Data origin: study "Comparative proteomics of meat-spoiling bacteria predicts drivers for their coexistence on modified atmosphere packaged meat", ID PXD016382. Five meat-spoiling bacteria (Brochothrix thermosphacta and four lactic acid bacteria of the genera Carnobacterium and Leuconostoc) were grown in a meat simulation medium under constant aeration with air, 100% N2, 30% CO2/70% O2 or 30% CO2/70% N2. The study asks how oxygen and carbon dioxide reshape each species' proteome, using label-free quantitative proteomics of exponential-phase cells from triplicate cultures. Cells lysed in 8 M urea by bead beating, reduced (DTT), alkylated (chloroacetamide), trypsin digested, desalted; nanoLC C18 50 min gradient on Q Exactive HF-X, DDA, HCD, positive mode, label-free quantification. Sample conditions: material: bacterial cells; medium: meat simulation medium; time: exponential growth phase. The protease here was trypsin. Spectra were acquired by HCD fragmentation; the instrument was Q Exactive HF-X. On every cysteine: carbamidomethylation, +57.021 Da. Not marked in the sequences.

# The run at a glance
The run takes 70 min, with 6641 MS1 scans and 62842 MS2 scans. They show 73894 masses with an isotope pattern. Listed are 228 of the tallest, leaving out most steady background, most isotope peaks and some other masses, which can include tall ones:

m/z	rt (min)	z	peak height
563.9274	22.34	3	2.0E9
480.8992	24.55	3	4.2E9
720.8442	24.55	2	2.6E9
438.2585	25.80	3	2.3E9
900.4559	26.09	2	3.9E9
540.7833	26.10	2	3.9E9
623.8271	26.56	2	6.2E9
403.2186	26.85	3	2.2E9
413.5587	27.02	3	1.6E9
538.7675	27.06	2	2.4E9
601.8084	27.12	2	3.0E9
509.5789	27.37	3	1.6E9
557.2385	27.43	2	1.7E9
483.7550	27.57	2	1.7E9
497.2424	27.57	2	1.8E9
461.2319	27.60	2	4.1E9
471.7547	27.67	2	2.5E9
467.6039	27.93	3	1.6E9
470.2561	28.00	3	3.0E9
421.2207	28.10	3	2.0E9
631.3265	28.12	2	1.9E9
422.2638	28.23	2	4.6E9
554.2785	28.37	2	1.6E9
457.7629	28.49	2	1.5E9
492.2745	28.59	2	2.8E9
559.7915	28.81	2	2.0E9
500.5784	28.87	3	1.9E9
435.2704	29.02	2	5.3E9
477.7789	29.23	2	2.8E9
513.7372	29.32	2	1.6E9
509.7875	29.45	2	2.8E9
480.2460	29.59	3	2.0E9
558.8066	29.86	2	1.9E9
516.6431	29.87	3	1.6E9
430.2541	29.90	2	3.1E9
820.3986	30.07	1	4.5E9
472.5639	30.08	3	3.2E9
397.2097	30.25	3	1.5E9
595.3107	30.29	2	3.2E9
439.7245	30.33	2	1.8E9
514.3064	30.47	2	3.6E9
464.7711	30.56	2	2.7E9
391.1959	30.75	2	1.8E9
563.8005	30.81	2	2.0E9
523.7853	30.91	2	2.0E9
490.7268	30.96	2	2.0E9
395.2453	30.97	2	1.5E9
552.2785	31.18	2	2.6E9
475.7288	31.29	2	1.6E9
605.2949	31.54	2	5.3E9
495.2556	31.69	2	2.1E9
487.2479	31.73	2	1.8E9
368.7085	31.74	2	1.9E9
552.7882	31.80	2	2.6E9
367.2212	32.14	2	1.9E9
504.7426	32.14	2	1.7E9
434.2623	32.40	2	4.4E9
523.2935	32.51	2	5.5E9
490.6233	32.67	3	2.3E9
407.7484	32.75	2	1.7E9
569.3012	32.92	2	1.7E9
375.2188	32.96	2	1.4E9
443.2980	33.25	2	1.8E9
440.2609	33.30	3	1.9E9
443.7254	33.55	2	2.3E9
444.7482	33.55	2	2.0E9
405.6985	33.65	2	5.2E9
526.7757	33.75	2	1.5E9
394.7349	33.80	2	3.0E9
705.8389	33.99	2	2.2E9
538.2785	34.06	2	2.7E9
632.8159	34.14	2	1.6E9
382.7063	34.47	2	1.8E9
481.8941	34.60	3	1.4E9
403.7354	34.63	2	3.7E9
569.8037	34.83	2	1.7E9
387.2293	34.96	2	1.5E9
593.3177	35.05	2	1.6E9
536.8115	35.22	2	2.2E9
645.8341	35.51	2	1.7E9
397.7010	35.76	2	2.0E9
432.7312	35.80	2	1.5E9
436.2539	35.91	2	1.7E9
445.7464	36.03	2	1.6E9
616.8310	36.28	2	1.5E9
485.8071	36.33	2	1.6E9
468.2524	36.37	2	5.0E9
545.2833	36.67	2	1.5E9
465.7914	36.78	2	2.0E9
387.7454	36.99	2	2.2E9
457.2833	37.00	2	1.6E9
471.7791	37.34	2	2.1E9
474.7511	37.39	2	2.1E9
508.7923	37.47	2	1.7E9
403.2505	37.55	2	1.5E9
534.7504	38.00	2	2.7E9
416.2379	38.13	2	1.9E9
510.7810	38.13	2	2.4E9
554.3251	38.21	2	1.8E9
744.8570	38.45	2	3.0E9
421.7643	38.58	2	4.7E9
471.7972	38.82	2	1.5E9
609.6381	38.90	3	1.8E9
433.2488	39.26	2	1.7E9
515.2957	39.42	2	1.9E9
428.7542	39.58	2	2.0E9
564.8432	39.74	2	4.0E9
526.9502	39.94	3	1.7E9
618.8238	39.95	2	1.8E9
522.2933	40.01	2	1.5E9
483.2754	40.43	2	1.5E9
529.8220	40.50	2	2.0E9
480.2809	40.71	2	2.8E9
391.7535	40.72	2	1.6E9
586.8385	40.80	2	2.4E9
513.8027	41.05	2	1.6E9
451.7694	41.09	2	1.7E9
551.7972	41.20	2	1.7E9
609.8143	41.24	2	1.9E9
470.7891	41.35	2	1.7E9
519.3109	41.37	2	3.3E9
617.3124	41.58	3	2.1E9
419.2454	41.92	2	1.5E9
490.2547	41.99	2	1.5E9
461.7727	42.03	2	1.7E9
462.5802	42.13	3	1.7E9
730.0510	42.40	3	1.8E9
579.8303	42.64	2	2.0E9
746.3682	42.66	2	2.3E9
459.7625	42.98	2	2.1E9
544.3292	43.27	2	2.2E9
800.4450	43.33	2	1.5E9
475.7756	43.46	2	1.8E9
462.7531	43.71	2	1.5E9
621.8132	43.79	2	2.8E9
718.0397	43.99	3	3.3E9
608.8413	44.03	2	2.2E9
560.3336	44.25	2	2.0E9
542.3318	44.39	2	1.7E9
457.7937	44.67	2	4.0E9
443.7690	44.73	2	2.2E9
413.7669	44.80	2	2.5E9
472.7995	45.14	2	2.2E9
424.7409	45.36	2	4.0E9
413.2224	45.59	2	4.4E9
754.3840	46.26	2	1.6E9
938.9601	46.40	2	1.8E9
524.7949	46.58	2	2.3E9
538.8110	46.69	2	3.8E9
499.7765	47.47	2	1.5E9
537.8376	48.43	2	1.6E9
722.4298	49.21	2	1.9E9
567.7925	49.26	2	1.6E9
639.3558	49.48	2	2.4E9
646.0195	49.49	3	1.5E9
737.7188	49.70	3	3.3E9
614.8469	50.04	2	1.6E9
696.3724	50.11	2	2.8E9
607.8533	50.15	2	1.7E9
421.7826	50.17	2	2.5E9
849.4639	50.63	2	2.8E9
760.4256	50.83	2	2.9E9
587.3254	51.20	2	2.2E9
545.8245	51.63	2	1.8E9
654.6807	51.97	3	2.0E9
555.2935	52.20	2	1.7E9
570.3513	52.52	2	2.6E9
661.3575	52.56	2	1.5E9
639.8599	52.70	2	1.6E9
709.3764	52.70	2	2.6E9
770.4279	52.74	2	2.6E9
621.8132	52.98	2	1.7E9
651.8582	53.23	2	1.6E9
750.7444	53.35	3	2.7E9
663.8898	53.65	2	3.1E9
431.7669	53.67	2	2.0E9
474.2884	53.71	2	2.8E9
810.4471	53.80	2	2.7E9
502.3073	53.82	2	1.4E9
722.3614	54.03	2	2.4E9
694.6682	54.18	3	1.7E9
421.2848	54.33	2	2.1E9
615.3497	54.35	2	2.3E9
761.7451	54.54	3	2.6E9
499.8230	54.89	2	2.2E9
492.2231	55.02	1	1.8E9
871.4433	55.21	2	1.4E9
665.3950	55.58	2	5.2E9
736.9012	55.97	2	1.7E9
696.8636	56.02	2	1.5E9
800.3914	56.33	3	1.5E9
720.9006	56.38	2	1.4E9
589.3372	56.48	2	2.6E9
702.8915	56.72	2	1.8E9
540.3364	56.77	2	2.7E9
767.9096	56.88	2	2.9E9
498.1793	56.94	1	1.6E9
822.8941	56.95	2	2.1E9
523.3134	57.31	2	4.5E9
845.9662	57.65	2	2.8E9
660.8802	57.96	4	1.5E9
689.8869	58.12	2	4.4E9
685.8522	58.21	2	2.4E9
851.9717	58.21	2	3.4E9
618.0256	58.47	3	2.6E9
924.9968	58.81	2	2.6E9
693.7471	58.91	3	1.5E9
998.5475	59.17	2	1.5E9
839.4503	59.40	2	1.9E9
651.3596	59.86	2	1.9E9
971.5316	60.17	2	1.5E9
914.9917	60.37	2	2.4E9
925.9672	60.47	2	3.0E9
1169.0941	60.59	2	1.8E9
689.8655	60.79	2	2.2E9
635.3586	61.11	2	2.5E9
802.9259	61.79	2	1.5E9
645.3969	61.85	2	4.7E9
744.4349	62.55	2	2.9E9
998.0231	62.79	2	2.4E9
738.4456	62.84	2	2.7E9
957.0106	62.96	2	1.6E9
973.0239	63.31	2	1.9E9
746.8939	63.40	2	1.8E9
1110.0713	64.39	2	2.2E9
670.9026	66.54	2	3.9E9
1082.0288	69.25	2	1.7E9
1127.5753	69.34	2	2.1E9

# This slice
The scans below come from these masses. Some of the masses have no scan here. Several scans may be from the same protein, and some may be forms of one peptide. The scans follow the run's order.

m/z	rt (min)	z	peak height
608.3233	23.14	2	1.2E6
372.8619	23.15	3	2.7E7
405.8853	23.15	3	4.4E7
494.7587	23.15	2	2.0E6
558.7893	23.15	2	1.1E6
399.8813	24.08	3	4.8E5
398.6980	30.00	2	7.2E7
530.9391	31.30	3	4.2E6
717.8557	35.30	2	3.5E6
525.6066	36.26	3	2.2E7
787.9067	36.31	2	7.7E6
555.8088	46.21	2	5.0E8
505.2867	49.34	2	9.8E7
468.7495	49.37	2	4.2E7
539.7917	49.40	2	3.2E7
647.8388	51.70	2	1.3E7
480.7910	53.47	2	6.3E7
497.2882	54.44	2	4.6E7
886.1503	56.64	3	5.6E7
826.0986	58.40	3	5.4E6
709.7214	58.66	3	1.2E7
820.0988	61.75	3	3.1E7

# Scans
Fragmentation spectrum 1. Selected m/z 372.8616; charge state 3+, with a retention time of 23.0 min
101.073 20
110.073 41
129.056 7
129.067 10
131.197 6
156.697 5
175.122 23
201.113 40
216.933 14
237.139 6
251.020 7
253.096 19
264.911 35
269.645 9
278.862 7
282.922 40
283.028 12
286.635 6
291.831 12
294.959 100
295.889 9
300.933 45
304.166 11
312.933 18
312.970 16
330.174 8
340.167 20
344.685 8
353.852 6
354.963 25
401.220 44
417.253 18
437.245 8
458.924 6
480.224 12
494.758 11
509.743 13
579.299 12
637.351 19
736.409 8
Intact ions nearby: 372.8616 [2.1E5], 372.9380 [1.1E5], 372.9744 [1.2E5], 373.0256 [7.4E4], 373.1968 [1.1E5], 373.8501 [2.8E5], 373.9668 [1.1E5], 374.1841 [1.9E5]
Assignments: {"y1 +R": 175.12, "y2 +E": 304.17, "y3 +P": 401.22, "y3++": 201.11, "y4++ +H": 269.65, "y5 +V": 637.35, "y7++ +HV": 437.25, "y7+++": 291.83, "y8++ +D": 494.76, "y8+++": 330.17, "y9+++ +A": 353.85, "b2 +GA": 129.07, "b5 +DHV": 480.22, "b6 +V": 579.30, "a2": 101.07, "immonium H": 110.07}
Peptide matches:
* GADHVVHPER (very high, 99%)
Source protein: TrkA family potassium uptake protein (RAK27_16575, A0AAW9K6M1)

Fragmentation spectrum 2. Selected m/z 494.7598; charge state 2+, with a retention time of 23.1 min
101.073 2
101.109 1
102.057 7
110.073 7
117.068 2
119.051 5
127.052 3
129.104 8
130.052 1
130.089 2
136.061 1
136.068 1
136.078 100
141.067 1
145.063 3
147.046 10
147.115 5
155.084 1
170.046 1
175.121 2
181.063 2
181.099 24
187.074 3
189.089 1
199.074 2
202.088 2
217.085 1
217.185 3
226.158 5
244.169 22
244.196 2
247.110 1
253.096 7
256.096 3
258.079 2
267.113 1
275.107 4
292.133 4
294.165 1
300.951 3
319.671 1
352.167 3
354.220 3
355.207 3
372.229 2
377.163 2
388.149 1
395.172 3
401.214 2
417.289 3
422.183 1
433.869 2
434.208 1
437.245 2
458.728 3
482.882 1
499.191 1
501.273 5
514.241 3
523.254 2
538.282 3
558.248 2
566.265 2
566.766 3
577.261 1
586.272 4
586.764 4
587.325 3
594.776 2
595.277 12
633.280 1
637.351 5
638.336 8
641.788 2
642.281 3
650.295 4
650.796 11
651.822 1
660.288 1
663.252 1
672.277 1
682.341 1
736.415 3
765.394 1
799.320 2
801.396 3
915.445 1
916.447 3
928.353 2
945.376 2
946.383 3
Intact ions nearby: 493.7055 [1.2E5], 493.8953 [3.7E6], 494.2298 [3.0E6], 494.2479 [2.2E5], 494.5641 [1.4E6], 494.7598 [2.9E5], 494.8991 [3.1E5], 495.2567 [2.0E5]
Compared with scan 1, this peptide measures about 128.06 Da lighter. The two peak together, so the shorter may have broken off the longer in the ion source. The peaks in common include scan 1's y1, y5 and y7++. Shifted by that mass: scan 1's b5 to 352.17 (b3 here).
Assignments: {"y1 +R": 175.12, "y4 +HPE": 538.28, "y5 +V": 637.35, "y6 +V": 736.42, "y7++ +H": 437.25, "b2 +DH": 253.10, "b3 +V": 352.17, "immonium E": 102.06, "immonium H": 110.07}
Peptide matches:
* DHVVHPER (moderate, 80%)
Source protein: TrkA family potassium uptake protein (RAK27_16575, A0AAW9K6M1), if the peptide is right

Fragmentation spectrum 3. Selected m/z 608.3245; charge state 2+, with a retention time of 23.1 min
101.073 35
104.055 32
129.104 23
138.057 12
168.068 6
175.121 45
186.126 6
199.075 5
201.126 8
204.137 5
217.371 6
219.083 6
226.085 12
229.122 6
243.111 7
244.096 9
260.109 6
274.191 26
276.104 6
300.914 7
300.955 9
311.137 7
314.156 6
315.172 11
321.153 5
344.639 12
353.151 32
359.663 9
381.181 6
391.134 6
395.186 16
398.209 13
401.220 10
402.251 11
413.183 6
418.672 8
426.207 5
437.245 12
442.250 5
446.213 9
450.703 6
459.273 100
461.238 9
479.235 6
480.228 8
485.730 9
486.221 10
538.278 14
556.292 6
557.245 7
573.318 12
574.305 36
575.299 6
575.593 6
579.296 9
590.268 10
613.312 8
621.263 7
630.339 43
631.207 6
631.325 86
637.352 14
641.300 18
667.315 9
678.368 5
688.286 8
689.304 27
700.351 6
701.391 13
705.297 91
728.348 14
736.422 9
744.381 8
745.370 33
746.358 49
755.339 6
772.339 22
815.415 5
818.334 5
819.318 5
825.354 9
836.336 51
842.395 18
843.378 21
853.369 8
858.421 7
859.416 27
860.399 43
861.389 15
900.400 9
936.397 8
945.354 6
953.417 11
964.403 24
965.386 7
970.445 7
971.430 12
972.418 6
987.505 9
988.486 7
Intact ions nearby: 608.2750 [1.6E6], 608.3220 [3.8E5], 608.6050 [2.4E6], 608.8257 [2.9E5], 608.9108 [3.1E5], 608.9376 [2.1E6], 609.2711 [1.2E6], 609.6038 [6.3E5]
Relative to scan 1, this peptide measures about 99.07 Da heavier. The two peak together, so the shorter may have broken off the longer in the ion source. The peaks in common include that scan's y1, y3, y5 and y7++. Shifted by that mass: that scan's b5 to 579.30 (b6 here), b6 to 678.37 (b7 here).
Assignments: {"y1 +R": 175.12, "y3 +PE": 401.22, "y4 +H": 538.28, "y5 +V": 637.35, "y6 +V": 736.42, "y7++ +H": 437.25, "b5": 480.23, "b6 +V": 579.30, "b7 +V": 678.37, "a2": 129.10}
Peptide matches:
* VGADHVVHPER (high, 90%)
Source protein: TrkA family potassium uptake protein (RAK27_16575, A0AAW9K6M1)

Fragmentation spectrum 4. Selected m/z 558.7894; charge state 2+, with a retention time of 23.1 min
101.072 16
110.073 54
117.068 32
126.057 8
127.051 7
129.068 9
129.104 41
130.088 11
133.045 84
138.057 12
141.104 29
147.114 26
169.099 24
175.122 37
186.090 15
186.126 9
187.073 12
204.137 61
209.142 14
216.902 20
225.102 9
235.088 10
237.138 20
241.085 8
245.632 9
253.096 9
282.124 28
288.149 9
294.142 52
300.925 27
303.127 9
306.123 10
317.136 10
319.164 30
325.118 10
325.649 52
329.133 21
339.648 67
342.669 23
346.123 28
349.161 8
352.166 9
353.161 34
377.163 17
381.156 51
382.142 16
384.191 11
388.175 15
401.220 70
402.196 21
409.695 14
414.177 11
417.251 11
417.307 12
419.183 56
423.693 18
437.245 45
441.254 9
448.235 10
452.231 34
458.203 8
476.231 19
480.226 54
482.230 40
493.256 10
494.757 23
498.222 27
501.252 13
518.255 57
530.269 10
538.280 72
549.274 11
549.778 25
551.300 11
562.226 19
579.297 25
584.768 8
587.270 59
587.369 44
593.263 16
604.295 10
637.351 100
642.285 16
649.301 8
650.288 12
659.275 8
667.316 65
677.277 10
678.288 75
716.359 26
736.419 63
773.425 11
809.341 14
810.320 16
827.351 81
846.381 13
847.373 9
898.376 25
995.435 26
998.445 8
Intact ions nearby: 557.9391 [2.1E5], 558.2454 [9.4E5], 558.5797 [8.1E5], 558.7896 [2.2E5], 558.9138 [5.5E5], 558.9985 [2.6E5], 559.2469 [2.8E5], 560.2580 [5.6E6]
The same neutral mass as scan 1, in a different charge state and at about the same time. Recurring here: that scan's b2, b5, b6, y1, y3, y5, y7++ and y8++.
Assignments: {"y1 +R": 175.12, "y3 +PE": 401.22, "y4 +H": 538.28, "y5 +V": 637.35, "y6 +V": 736.42, "y7++ +H": 437.25, "y8++ +D": 494.76, "b2 +GA": 129.07, "b4 +DH": 381.16, "b5 +V": 480.23, "b6 +V": 579.30, "b7 +H": 716.36, "y3-NH3": 384.19, "a2": 101.07, "a4": 353.16, "a5": 452.23, "a6": 551.30, "p-H2O++": 549.78, "internal-DHV": 352.17, "immonium H": 110.07}
Peptide matches:
* GADHVVHPER (very high, 99%)
Source protein: TrkA family potassium uptake protein (RAK27_16575, A0AAW9K6M1)

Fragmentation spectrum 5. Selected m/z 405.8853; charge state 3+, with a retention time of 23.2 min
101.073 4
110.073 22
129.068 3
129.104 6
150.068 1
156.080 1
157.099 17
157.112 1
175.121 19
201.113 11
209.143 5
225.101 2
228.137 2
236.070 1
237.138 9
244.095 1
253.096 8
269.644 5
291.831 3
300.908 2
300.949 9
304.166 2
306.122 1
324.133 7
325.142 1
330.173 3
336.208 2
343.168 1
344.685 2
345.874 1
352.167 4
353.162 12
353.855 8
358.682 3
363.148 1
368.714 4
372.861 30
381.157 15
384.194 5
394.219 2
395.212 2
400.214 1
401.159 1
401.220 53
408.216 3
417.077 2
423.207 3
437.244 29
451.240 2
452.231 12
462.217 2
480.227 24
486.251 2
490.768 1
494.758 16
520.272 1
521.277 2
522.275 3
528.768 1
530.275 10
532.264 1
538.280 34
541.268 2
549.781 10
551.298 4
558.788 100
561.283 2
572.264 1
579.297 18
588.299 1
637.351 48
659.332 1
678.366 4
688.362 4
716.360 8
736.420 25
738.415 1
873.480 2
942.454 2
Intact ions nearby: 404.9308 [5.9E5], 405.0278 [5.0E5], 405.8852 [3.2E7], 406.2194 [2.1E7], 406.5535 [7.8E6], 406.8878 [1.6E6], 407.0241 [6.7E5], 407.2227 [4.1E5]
The same neutral mass as scan 3, in a different charge state and at about the same time. The peaks in common include scan 3's b6, b7, y1, y3, y4, y5, y6 and y7++.
Assignments: {"y1 +R": 175.12, "y2 +E": 304.17, "y3 +P": 401.22, "y3++": 201.11, "y4 +H": 538.28, "y4++": 269.64, "y5 +V": 637.35, "y6 +V": 736.42, "y6++": 368.71, "y7 +H": 873.48, "y7++": 437.24, "y8++ +D": 494.76, "y8+++": 330.17, "y9++ +A": 530.28, "y9+++": 353.86, "y10++ +G": 558.79, "y10+++": 372.86, "b2 +VG": 157.10, "b3 +A": 228.14, "b4 +D": 343.17, "b5 +H": 480.23, "b6 +V": 579.30, "b7 +V": 678.37, "b8++ +H": 408.22, "y1-H2O": 157.11, "y3-NH3": 384.19, "y4-H2O": 520.27, "y9-H2O++": 521.28, "y10-H2O++": 549.78, "b5-H2O": 462.22, "b6-H2O": 561.28, "a2": 129.10, "a5": 452.23, "a6": 551.30, "internal-GA-CO": 101.07, "internal-GA": 129.07, "internal-HV-CO": 209.14, "internal-DH-CO": 225.10, "internal-HV": 237.14, "internal-GAD": 244.10, "internal-DH": 253.10, "internal-ADH": 324.13, "internal-HVV": 336.21, "internal-DHV": 352.17, "internal-GADH": 381.16, "internal-ADHV": 423.21, "immonium H": 110.07}
Peptide matches:
* VGADHVVHPER (very high, 99%)
Source protein: TrkA family potassium uptake protein (RAK27_16575, A0AAW9K6M1)

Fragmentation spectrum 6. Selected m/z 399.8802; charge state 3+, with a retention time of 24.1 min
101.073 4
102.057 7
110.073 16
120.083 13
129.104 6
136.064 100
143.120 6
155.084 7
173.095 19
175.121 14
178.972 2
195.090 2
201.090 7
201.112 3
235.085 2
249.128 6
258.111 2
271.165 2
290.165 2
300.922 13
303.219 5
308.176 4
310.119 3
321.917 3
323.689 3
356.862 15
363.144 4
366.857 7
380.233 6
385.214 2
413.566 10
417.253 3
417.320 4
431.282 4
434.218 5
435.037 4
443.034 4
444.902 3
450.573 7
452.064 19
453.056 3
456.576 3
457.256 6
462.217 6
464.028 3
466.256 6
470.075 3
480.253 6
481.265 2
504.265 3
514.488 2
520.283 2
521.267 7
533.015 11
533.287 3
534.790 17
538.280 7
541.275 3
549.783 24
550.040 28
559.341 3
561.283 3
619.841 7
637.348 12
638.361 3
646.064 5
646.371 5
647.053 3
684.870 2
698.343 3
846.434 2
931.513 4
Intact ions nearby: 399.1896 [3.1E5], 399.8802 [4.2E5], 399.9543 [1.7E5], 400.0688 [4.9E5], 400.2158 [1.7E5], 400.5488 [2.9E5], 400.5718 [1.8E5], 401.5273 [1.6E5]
Relative to scan 5, this peptide measures about 18.02 Da lighter. Shared peaks include scan 5's y1, y3++, y4 and y5. Moved by the same mass, divided by the ion's charge: that scan's b5 to 462.22, b6 to 561.28, y9++ to 521.27, y10++ to 549.78, y10+++ to 366.86.
Assignments: {"y1 +R": 175.12, "y3++ +PE": 201.11, "y4 +H": 538.28, "y5 +V": 637.35, "y9++": 521.27, "y10++ +G": 549.78, "y10+++": 366.86, "b5": 462.22, "b6 +V": 561.28, "y10-NH3++": 541.28, "a2": 129.10, "a5": 434.22, "a6": 533.29, "immonium E": 102.06, "immonium H": 110.07}
Peptide matches:
* VGAD[Dehydrated]HVVHPER (high, 85%)
Source protein: TrkA family potassium uptake protein (RAK27_16575, A0AAW9K6M1)

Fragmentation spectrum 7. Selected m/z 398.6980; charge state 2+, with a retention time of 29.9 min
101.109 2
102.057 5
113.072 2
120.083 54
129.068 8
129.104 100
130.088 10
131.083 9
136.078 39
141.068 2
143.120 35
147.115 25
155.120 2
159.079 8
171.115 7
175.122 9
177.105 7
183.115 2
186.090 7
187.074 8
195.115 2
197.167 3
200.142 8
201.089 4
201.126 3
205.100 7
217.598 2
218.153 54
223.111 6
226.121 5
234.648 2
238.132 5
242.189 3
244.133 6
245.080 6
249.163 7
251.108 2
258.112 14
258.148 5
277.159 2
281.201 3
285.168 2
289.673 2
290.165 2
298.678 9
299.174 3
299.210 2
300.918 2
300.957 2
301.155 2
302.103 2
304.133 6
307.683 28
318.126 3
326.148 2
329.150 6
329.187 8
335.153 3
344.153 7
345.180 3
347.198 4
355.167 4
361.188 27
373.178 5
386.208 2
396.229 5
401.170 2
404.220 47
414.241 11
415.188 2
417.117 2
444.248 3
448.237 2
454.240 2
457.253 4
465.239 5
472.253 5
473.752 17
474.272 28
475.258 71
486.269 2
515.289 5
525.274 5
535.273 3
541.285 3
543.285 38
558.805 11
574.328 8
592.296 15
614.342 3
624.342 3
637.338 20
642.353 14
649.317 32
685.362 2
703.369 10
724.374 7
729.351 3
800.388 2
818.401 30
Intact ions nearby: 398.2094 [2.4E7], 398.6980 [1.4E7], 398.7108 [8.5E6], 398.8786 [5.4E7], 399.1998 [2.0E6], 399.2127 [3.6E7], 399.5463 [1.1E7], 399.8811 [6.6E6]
Assignments: {"y1 +R": 175.12, "y2 +C": 335.15, "y3 +I": 448.24, "y4 +S": 535.27, "y5 +G": 592.30, "y6 +G": 649.32, "b2 +FG": 205.10, "y2-NH3": 318.13, "a2": 177.11, "immonium F": 120.08}
Peptide matches:
* FGGSICR (high, 90%)
Source protein: TrkA family potassium uptake protein (RAK27_16575, A0AAW9K6M1)

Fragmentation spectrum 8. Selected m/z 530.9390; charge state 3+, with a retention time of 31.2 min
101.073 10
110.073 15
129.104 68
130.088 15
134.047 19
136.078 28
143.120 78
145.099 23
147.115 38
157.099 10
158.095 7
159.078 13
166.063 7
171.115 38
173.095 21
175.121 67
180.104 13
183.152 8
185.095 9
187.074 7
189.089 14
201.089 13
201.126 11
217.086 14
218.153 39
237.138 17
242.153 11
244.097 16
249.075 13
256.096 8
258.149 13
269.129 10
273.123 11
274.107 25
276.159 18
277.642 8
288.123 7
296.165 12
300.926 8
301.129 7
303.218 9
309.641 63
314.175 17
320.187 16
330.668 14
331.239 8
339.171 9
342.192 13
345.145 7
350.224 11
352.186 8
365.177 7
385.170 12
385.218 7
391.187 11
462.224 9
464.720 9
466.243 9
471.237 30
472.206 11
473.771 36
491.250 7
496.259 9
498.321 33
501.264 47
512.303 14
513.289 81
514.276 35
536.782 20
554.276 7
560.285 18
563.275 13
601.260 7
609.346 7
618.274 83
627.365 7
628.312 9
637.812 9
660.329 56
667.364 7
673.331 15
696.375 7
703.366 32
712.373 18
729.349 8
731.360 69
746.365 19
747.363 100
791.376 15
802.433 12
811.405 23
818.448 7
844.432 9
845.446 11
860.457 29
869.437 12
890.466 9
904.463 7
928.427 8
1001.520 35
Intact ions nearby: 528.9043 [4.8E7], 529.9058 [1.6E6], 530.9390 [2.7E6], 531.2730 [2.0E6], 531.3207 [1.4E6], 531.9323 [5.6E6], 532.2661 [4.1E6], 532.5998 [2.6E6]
Assignments: {"y1 +K": 147.12, "y2 +E": 276.16, "y3 +D": 391.19, "y4 +A": 462.22, "y5 +T": 563.28, "y6 +P": 660.33, "y6++": 330.67, "y7 +S": 747.36, "b3 +RGQ": 342.19, "b4 +E": 471.24, "b5 +M[Oxidation]": 618.27, "b5++": 309.64, "b6 +I": 731.36, "b8++ +IS": 466.24, "y1-H2O": 129.10, "y1-NH3": 130.09, "y2-H2O": 258.15, "y7-H2O": 729.35, "y7-H2O++": 365.18, "b5-CH4SO": 554.28, "b5-NH3++": 301.13, "b6-CH4SO": 667.36, "a6": 703.37, "internal-TAD": 288.12, "immonium Q": 101.07}
Peptide matches:
* RGQEM[Oxidation]IISPTADEK (very high, 99%)
Source protein: TrkA family potassium uptake protein (RAK27_16575, A0AAW9K6M1)

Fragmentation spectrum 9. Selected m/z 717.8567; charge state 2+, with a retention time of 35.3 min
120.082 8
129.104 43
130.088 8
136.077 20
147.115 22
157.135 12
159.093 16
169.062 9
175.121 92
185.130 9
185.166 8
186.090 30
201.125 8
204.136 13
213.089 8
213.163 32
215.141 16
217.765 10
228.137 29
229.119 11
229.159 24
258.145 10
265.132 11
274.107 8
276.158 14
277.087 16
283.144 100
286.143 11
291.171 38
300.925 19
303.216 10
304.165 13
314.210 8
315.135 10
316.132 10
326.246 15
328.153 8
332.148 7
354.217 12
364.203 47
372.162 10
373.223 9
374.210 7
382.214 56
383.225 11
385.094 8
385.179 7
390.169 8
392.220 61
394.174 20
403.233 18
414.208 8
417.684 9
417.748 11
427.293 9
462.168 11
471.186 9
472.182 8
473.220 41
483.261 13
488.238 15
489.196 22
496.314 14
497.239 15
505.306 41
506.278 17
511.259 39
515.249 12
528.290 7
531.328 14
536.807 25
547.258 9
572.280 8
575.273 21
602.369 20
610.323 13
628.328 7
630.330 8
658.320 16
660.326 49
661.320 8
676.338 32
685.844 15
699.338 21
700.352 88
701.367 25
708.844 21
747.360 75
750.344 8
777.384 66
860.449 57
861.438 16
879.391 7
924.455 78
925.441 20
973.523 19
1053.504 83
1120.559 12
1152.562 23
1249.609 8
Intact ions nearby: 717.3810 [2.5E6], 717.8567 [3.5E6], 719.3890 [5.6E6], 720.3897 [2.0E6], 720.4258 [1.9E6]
Against scan 8, this peptide measures about 156.10 Da lighter. Shared peaks include that scan's y1, y2, y6 and y7. Shifted by that mass: that scan's b3 to 186.09 (b2 here), b4 to 315.14 (b3 here), b5 to 462.17 (b4 here).
Assignments: {"y1 +K": 147.12, "y2 +E": 276.16, "y6": 660.33, "y7 +S": 747.36, "y8 +I": 860.45, "y9 +I": 973.52, "y10 +M[Oxidation]": 1120.56, "y11 +E": 1249.61, "b2 +GQ": 186.09, "b3 +E": 315.14, "b4 +M[Oxidation]": 462.17, "y1-H2O": 129.10, "y1-NH3": 130.09, "y2-H2O": 258.15, "b2-NH3": 169.06, "b5-CH4SO": 511.26, "p-H2O++": 708.84}
Peptide matches:
* GQEM[Oxidation]IISPTADEK (high, 90%)
Source protein: TrkA family potassium uptake protein (RAK27_16575, A0AAW9K6M1)

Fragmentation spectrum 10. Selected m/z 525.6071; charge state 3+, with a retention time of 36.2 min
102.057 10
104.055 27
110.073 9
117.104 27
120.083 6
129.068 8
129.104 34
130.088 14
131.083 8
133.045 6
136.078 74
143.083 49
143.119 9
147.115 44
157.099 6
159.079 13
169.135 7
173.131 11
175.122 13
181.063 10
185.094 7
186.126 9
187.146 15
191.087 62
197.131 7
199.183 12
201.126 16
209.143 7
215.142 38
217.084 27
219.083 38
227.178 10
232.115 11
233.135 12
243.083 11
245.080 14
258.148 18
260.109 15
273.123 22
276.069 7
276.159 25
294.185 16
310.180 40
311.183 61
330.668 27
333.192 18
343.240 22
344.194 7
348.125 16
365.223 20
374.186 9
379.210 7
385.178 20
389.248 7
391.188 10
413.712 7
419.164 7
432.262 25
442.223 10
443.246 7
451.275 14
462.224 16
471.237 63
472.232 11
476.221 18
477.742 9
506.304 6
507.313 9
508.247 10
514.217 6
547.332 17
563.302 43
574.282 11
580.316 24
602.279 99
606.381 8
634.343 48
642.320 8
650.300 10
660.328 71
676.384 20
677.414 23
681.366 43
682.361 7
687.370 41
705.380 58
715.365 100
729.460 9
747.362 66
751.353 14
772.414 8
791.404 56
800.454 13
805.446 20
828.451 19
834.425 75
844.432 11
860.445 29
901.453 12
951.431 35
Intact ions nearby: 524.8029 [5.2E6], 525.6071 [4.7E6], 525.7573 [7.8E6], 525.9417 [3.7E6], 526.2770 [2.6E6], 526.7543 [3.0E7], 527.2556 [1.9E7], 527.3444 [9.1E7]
Relative to scan 8, this peptide measures about 16.00 Da lighter. Recurring here: that scan's b4, y1, y2, y3, y4, y6, y6++ and y7. Shifted by that mass: scan 8's b5 to 602.28, b6 to 715.37.
Assignments: {"y1 +K": 147.12, "y2 +E": 276.16, "y3 +D": 391.19, "y4 +A": 462.22, "y6 +PT": 660.33, "y6++": 330.67, "y7 +S": 747.36, "y7++": 374.19, "y8 +I": 860.45, "b4": 471.24, "b5 +M": 602.28, "b6 +I": 715.37, "b7 +I": 828.45, "y1-H2O": 129.10, "y1-NH3": 130.09, "y2-H2O": 258.15, "y6-H2O": 642.32, "a5": 574.28, "a6": 687.37, "a7": 800.45, "internal-PTAD": 385.18, "internal-PTADE": 514.22, "immonium E": 102.06, "immonium M": 104.06}
Peptide matches:
* RGQEMIISPTADEK (very high, 99%)
Source protein: TrkA family potassium uptake protein (RAK27_16575, A0AAW9K6M1)

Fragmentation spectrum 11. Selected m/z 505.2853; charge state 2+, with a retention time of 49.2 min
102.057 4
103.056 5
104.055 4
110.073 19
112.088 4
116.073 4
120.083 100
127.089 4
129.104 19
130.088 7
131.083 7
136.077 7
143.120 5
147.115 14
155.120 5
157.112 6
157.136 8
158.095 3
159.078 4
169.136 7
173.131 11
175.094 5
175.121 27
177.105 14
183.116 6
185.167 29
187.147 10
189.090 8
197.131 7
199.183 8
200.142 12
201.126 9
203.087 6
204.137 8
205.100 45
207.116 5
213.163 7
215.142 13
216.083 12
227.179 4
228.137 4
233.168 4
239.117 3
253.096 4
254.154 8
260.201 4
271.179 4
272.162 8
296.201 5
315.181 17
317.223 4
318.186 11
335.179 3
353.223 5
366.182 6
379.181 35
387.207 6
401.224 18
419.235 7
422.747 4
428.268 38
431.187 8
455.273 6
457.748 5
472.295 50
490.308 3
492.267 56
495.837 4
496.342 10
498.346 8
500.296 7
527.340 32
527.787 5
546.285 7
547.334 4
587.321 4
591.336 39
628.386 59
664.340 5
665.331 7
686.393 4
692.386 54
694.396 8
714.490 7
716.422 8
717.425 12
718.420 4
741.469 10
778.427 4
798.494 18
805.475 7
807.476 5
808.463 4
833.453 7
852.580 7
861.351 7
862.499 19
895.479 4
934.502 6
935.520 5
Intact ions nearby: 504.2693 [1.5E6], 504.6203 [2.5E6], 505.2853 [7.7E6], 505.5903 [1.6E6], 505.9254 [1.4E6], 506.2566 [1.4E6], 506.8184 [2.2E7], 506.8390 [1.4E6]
Assignments: {"y1 +R": 175.12, "y3 +GM[Oxidation]": 379.18, "y4 +I": 492.27, "y5 +V": 591.34, "y6 +T": 692.39, "y7 +L": 805.48, "y8 +G": 862.50, "b2 +FG": 205.10, "b3 +L": 318.19, "b4 +T": 419.24, "y1-H2O": 157.11, "y1-NH3": 158.10, "y3-CH4SO": 315.18, "y4-CH4SO": 428.27, "y5-CH4SO": 527.34, "y6-CH4SO": 628.39, "y7-CH4SO": 741.47, "y8-CH4SO": 798.49, "y8-H2O++": 422.75, "b4-H2O": 401.22, "b5-H2O": 500.30, "a2": 177.11, "internal-GLT-H2O": 254.15, "internal-GLT": 272.16, "immonium M": 104.06, "immonium R-NH3": 112.09, "immonium F": 120.08}
Peptide matches:
* FGLTVIGM[Oxidation]R (very high, 99%)
Source protein: TrkA family potassium uptake protein (RAK27_16575, A0AAW9K6M1)

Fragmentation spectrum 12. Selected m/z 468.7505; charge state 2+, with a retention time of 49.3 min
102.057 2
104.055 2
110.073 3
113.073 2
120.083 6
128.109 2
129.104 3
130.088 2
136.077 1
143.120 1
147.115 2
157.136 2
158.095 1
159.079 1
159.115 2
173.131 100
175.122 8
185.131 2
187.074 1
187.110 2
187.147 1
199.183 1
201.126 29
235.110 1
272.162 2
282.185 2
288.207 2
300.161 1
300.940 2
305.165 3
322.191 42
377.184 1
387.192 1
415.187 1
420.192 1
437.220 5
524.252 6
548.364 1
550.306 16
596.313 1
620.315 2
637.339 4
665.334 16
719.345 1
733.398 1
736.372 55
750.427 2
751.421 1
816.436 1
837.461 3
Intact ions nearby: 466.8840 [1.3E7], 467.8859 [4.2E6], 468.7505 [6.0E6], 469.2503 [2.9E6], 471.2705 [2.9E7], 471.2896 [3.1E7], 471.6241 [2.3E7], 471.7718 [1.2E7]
Assignments: {"y1 +R": 175.12, "y2 +F": 322.19, "y3 +D": 437.22, "y4 +L": 550.31, "y5 +D": 665.33, "y6 +A": 736.37, "b2 +SL": 201.13, "b3 +A": 272.16, "b4 +D": 387.19, "y1-NH3": 158.10, "y2-NH3": 305.17, "y3-NH3": 420.19, "y6-NH3": 719.35, "a2": 173.13, "internal-LA-CO": 157.14, "internal-AD-CO": 159.08, "internal-LA": 185.13, "internal-AD": 187.07, "internal-LAD": 300.16, "internal-ADLD": 415.19, "immonium F": 120.08}
Peptide matches:
* SLADLDFR (very high, 99%)
Source protein: TrkA family potassium uptake protein (RAK27_16575, A0AAW9K6M1)

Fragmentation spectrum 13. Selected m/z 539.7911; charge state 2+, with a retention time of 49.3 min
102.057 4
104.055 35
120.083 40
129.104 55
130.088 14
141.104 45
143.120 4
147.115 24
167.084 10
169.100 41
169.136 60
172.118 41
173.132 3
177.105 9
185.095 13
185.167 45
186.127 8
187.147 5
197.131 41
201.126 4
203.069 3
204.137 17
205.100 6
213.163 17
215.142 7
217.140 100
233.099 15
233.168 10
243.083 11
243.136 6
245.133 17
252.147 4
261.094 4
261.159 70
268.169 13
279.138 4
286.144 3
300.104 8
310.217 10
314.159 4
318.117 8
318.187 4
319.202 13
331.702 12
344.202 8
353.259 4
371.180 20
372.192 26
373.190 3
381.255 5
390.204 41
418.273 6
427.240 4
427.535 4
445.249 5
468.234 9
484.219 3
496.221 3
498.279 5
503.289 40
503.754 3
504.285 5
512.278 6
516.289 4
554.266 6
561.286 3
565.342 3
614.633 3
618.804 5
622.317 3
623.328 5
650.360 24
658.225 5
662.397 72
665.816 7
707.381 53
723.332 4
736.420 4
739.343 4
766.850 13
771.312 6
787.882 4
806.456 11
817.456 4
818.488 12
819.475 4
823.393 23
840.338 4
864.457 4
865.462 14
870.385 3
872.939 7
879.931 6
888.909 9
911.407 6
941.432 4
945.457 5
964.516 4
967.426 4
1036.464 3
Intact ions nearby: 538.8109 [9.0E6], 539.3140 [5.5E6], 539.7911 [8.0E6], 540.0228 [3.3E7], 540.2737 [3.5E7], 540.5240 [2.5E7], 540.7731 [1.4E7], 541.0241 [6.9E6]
Assignments: {"y1 +K": 147.12, "y3 +TA": 319.20, "y4 +V": 418.27, "y5 +F": 565.34, "y6 +P": 662.40, "y6++": 331.70, "y8 +GV": 818.49, "b2 +EM": 261.09, "b3 +G": 318.12, "y1-H2O": 129.10, "y1-NH3": 130.09, "y2-NH3": 201.13, "b2-H2O": 243.08, "b3-H2O": 300.10, "a1": 102.06, "a2": 233.10, "internal-VPF": 344.20, "internal-PFVT": 445.25, "internal-PFVTA": 516.29, "immonium M": 104.06, "immonium F": 120.08}
Peptide matches:
* EMGVPFVTAK (very high, 99%)
Source protein: TrkA family potassium uptake protein (RAK27_16575, A0AAW9K6M1)

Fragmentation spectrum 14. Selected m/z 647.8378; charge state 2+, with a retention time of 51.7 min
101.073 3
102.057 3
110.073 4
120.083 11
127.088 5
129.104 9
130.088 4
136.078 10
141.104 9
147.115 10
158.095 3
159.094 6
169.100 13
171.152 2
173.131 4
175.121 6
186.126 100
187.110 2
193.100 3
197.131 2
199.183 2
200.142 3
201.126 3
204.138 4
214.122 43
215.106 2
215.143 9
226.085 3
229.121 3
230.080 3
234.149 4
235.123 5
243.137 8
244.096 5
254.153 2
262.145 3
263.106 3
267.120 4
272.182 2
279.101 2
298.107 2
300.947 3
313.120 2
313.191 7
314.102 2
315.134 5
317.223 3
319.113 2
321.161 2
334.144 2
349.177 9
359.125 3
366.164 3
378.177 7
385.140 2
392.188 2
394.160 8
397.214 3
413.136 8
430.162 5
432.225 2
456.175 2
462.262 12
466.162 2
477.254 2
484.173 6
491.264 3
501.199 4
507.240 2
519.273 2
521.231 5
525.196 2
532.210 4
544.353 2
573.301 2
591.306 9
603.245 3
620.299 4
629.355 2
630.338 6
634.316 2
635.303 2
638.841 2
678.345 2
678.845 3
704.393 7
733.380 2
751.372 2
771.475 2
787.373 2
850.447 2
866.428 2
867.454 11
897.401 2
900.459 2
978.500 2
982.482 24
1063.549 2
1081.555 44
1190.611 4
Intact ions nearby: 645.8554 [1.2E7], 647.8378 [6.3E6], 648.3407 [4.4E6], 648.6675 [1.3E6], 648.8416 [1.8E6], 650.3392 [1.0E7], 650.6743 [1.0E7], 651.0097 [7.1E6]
Assignments: {"y1 +K": 147.12, "y2 +D": 262.15, "y3 +S": 349.18, "y4 +L": 462.26, "y5 +E": 591.31, "y6 +L": 704.39, "y7 +Y": 867.45, "y8 +D": 982.48, "y9 +V": 1081.56, "b2 +NV": 214.12, "b3 +V": 313.19, "y1-H2O": 129.10, "y1-NH3": 130.09, "y5-H2O": 573.30, "y9-H2O": 1063.55, "a2": 186.13, "internal-LS-CO": 173.13, "internal-VD-CO": 187.11, "internal-LS": 201.13, "internal-VD": 215.11, "internal-LE-CO": 215.14, "internal-LE": 243.14, "internal-DY": 279.10, "internal-DYL": 392.19, "internal-DYLE": 521.23, "immonium E": 102.06, "immonium Y": 136.08}
Peptide matches:
* NVVDYLELSDK (very high, 99%)
Source protein: TrkA family potassium uptake protein (RAK27_16575, A0AAW9K6M1)

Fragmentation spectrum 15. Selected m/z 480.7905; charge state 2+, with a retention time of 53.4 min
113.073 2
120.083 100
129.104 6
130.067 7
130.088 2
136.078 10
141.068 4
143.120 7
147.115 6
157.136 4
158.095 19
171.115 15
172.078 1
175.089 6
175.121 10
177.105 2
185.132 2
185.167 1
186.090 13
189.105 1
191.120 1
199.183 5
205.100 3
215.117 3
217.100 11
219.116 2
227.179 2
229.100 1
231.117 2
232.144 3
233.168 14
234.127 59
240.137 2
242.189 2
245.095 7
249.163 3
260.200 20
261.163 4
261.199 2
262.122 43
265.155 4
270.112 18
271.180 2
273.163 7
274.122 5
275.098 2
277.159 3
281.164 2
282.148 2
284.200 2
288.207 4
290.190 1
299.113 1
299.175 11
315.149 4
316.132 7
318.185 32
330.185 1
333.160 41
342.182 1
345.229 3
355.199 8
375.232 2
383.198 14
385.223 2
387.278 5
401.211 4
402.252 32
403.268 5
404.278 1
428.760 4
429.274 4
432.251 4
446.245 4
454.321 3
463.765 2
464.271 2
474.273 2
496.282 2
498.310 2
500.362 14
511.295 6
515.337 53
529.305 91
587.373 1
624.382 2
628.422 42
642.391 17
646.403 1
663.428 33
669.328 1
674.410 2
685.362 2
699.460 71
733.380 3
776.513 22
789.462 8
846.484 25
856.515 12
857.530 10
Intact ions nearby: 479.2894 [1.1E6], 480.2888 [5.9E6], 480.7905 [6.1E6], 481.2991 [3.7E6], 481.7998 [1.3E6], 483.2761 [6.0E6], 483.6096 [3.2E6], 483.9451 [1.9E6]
Assignments: {"y1 +R": 175.12, "y2 +G": 232.14, "y3 +L": 345.23, "y4 +G": 402.25, "y5 +I": 515.34, "y6 +I": 628.42, "y7 +A": 699.46, "b2 +NF": 262.12, "b3 +A": 333.16, "b4 +I": 446.25, "y1-NH3": 158.10, "y2-NH3": 215.12, "y4-NH3": 385.22, "y5-NH3": 498.31, "b2-NH3": 245.10, "b3-H2O": 315.15, "b3-NH3": 316.13, "a2": 234.13, "internal-IG-CO": 143.12, "internal-AI-CO": 157.14, "internal-IG": 171.12, "internal-AI": 185.13, "internal-FA-CO": 191.12, "internal-II-CO": 199.18, "internal-FA": 219.12, "internal-II": 227.18, "internal-IIG": 284.20, "immonium F": 120.08}
Peptide matches:
* NFAIIGLGR (very high, 99%)
Source protein: TrkA family potassium uptake protein (RAK27_16575, A0AAW9K6M1)

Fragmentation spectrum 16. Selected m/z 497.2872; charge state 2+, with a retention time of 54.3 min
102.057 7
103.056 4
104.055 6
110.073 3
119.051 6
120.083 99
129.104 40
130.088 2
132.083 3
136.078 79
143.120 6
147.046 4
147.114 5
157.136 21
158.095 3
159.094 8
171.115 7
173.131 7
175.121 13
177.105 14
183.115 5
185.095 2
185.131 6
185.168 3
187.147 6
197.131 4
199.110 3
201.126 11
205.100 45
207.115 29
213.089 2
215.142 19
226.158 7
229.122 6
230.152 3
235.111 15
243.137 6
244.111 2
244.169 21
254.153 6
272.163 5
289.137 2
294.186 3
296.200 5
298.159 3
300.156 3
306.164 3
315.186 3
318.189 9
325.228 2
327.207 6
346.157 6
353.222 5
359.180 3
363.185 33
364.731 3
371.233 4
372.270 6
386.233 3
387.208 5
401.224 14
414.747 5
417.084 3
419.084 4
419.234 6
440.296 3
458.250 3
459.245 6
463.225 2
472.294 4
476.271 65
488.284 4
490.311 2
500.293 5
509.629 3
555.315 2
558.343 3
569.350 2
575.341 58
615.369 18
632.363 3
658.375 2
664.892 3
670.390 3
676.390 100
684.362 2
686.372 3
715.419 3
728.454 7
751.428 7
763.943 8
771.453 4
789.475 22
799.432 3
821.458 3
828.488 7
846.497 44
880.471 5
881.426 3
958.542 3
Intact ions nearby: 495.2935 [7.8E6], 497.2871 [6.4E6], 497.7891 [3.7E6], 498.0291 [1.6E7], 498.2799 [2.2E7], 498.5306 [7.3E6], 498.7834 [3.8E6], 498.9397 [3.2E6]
Compared with scan 11, the neutral mass is about 16.00 Da lighter. Shared peaks include scan 11's b2, b3, b4 and y1. Moved by the same mass: scan 11's y3 to 363.19, y4 to 476.27, y5 to 575.34, y6 to 676.39, y7 to 789.48.
Assignments: {"y1 +R": 175.12, "y2 +M": 306.16, "y3 +G": 363.19, "y4 +I": 476.27, "y5 +V": 575.34, "y6 +T": 676.39, "y7 +L": 789.48, "y8 +G": 846.50, "b2 +FG": 205.10, "b3 +L": 318.19, "b4 +T": 419.23, "y1-NH3": 158.10, "y2-NH3": 289.14, "y3-NH3": 346.16, "y4-NH3": 459.25, "y6-H2O": 658.38, "y7-H2O++": 386.23, "y8-H2O": 828.49, "y8-H2O++": 414.75, "b4-H2O": 401.22, "b5-H2O": 500.29, "a2": 177.11, "p-H2O++": 488.28, "internal-GL-CO": 143.12, "internal-GL": 171.12, "internal-TV-CO": 173.13, "internal-TV-H2O": 183.12, "internal-LT-CO": 187.15, "internal-LT-H2O": 197.13, "internal-TV": 201.13, "internal-LT": 215.14, "internal-GLT-H2O": 254.15, "internal-GLT": 272.16, "internal-GLTV": 371.23, "immonium M": 104.06, "immonium F": 120.08}
Peptide matches:
* FGLTVIGMR (very high, 99%)
Source protein: TrkA family potassium uptake protein (RAK27_16575, A0AAW9K6M1)
Probably mixed in: YAIDPTKLETELGWKPK, 4+, precursor 498.03. Ions: y1 147.11, b2 235.11, y2 244.17, b4 463.23, y4 558.34, y5 615.37, y6 728.45, y8 958.54

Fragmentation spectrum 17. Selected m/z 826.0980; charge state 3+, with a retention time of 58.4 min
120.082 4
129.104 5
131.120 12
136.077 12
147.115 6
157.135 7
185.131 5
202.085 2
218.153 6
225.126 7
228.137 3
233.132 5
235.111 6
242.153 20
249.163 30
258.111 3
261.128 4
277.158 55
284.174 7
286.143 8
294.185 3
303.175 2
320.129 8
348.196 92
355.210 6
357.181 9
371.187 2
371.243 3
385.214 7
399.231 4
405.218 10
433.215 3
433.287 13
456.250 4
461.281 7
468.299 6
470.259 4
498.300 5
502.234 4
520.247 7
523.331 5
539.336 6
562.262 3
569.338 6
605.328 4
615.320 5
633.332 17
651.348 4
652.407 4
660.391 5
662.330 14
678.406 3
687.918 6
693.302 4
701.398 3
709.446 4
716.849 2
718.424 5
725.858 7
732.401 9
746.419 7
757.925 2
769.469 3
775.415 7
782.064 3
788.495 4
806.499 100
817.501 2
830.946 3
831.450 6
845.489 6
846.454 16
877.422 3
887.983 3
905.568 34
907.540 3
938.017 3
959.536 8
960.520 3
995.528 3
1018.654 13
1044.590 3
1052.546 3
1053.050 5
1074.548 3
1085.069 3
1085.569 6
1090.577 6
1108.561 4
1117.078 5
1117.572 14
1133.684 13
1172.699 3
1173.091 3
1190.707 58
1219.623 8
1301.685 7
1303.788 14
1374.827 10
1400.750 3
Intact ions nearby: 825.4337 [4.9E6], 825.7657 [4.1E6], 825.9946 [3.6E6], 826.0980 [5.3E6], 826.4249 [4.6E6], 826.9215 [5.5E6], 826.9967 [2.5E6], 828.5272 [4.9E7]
Assignments: {"y1 +K": 147.12, "y2 +A": 218.15, "y8": 959.54, "y9 +D": 1074.55, "y12 +GAV": 1301.69, "y12++": 651.35, "y13 +V": 1400.75, "y15++ +M[Oxidation]L": 830.95, "y17++ +TL": 938.02, "y18++ +D": 995.53, "y19++ +N": 1052.55, "y20++ +E": 1117.08, "b2 +IQ": 242.15, "y1-H2O": 129.10, "y20-CH4SO++": 1085.07, "y20-NH3++": 1108.56, "b2-NH3": 225.13, "y15++ M+1": 831.45, "y19++ M+1": 1053.05, "y20-CH4SO++ M+1": 1085.57, "y20++ M+1": 1117.57}
Peptide matches:
* IQENDTLM[Oxidation]LVGAVDDLDRLEAK as its M+2 isotope (moderate, 80%)
* IQEN[Deamidated]DTLM[Oxidation]LVGAVDDLDRLEAK as its M+1 isotope (very low, 10%)
A deamidated peptide is hard to tell from a heavier isotope of the unmodified one.
Source protein: TrkA family potassium uptake protein (RAK27_16575, A0AAW9K6M1)

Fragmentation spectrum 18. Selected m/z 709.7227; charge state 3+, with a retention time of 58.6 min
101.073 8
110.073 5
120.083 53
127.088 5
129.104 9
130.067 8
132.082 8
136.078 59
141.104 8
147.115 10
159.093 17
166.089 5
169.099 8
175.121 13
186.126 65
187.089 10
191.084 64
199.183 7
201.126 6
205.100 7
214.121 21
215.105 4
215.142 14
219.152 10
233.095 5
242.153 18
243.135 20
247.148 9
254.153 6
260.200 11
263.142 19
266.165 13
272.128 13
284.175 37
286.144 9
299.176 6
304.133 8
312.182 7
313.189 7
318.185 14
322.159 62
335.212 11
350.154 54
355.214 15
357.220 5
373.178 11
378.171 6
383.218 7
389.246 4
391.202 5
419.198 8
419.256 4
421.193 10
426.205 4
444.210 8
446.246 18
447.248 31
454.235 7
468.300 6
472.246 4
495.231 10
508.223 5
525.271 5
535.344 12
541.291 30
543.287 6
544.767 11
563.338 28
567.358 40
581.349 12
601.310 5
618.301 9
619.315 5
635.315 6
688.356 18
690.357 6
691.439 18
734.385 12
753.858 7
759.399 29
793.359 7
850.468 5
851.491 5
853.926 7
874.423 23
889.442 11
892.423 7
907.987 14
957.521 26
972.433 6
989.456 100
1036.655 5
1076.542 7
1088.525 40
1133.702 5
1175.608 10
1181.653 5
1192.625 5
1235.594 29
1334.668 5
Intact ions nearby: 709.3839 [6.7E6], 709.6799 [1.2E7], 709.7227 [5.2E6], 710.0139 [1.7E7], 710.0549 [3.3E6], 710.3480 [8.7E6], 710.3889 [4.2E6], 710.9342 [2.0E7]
Compared with scan 14, this peptide measures about 832.49 Da heavier. The peaks in common include that scan's b2, b3 and y1. Moved by the same mass: scan 14's y3 to 1181.65 (y10 here).
Assignments: {"y1 +K": 147.12, "y2 +L": 260.20, "y3 +E": 389.25, "y7": 851.49, "y10 +SDK": 1181.65, "y14++": 850.47, "y15++ +D": 907.99, "y16++ +V": 957.52, "b2 +NV": 214.12, "b3 +V": 313.19, "y1-H2O": 129.10, "a2": 186.13, "immonium Y": 136.08}
Peptide matches:
* NVVDYLELSDKYSLVELK (high, 90%)
Source protein: TrkA family potassium uptake protein (RAK27_16575, A0AAW9K6M1)
Probably mixed in: IEVDNIVMEEVK, 2+, precursor 709.37. Ions: b2 243.14, y5 635.32, y6 734.39, y9 1076.54, y10 1175.61

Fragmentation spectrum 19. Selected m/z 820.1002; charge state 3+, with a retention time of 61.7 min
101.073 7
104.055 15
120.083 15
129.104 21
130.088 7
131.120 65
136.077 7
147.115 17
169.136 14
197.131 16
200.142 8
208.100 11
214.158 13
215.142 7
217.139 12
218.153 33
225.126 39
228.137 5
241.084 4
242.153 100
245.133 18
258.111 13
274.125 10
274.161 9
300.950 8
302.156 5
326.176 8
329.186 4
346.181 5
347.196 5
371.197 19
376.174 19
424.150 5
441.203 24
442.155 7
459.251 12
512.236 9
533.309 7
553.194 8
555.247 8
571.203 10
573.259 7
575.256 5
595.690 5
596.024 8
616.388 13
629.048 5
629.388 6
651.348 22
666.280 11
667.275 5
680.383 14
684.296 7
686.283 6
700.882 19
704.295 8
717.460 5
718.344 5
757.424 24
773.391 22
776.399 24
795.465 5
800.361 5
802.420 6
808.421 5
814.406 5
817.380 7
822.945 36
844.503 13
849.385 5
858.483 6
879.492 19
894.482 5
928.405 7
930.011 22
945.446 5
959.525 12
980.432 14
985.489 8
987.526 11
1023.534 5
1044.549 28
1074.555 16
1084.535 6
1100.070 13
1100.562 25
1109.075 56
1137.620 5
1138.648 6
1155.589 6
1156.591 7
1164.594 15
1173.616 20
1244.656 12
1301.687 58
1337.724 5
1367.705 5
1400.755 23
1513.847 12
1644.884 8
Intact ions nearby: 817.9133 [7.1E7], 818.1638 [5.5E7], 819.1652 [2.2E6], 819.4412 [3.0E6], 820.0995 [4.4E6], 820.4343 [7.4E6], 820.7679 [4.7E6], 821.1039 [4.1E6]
Assignments: {"y1 +K": 147.12, "y2 +A": 218.15, "y3 +E": 347.20, "y5 +RL": 616.39, "y7 +LD": 844.50, "y8 +D": 959.53, "y9 +D": 1074.56, "y10 +V": 1173.62, "y11 +A": 1244.66, "y12 +G": 1301.69, "y12++": 651.35, "y13 +V": 1400.76, "y13++": 700.88, "y14 +L": 1513.85, "y14++": 757.42, "y15 +M": 1644.88, "y15++": 822.95, "y16++ +L": 879.49, "y17++ +T": 930.01, "y18++ +D": 987.53, "y19++ +N": 1044.55, "y20++ +E": 1109.08, "b2 +IQ": 242.15, "b3 +E": 371.20, "b7": 814.41, "b8 +M": 945.45, "b21++": 1156.59, "y1-H2O": 129.10, "y1-NH3": 130.09, "y2-H2O": 200.14, "y3-H2O": 329.19, "y20-H2O++": 1100.07, "y20-NH3++": 1100.56, "y21-NH3++": 1164.59, "b2-NH3": 225.13, "b6-NH3": 684.30, "b13-NH3": 1367.71, "a2": 214.16, "internal-TL-H2O": 197.13, "internal-TL": 215.14, "internal-LM-CO": 217.14, "internal-VGA": 228.14, "internal-LM": 245.13, "internal-QE": 258.11, "immonium Q": 101.07, "immonium M": 104.06}
Peptide matches:
* IQENDTLMLVGAVDDLDRLEAK (very high, 99%)
Source protein: TrkA family potassium uptake protein (RAK27_16575, A0AAW9K6M1)

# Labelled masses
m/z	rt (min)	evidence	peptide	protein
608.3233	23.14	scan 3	VGADHVVHPER	TrkA family potassium uptake protein (A0AAW9K6M1)
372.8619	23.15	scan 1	GADHVVHPER	TrkA family potassium uptake protein (A0AAW9K6M1)
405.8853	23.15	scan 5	VGADHVVHPER	TrkA family potassium uptake protein (A0AAW9K6M1)
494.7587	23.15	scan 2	DHVVHPER (uncertain)	TrkA family potassium uptake protein (A0AAW9K6M1), if the peptide is right
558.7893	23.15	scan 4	GADHVVHPER	TrkA family potassium uptake protein (A0AAW9K6M1)
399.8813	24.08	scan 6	VGAD[Dehydrated]HVVHPER	TrkA family potassium uptake protein (A0AAW9K6M1)
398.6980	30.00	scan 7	FGGSICR	TrkA family potassium uptake protein (A0AAW9K6M1)
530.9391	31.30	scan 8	RGQEM[Oxidation]IISPTADEK	TrkA family potassium uptake protein (A0AAW9K6M1)
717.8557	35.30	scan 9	GQEM[Oxidation]IISPTADEK	TrkA family potassium uptake protein (A0AAW9K6M1)
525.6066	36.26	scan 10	RGQEMIISPTADEK	TrkA family potassium uptake protein (A0AAW9K6M1)
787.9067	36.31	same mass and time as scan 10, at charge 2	RGQEMIISPTADEK	TrkA family potassium uptake protein (A0AAW9K6M1)
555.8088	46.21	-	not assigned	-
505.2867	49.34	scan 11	FGLTVIGM[Oxidation]R	TrkA family potassium uptake protein (A0AAW9K6M1)
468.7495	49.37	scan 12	SLADLDFR	TrkA family potassium uptake protein (A0AAW9K6M1)
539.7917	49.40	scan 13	EMGVPFVTAK	TrkA family potassium uptake protein (A0AAW9K6M1)
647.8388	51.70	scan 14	NVVDYLELSDK	TrkA family potassium uptake protein (A0AAW9K6M1)
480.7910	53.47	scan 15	NFAIIGLGR	TrkA family potassium uptake protein (A0AAW9K6M1)
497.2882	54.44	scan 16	FGLTVIGMR	TrkA family potassium uptake protein (A0AAW9K6M1)
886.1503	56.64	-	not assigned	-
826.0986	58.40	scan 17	IQENDTLM[Oxidation]LVGAVDDLDRLEAK as its M+2 isotope (uncertain)	TrkA family potassium uptake protein (A0AAW9K6M1)
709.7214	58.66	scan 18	NVVDYLELSDKYSLVELK	TrkA family potassium uptake protein (A0AAW9K6M1)
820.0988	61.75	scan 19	IQENDTLMLVGAVDDLDRLEAK	TrkA family potassium uptake protein (A0AAW9K6M1)

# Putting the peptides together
- Scans 1, 3, 4, 5, 6, 7, 8, 9, 10, 11, 12, 13, 14, 15, 16, 17, 18 and 19: 12 peptides of TrkA family potassium uptake protein (RAK27_16575, A0AAW9K6M1). These scans cover residues 4-19, 90-99, 112-122, 136-153, 163-170 and 173-217 of its 219 residues. Scan 2 may belong here too.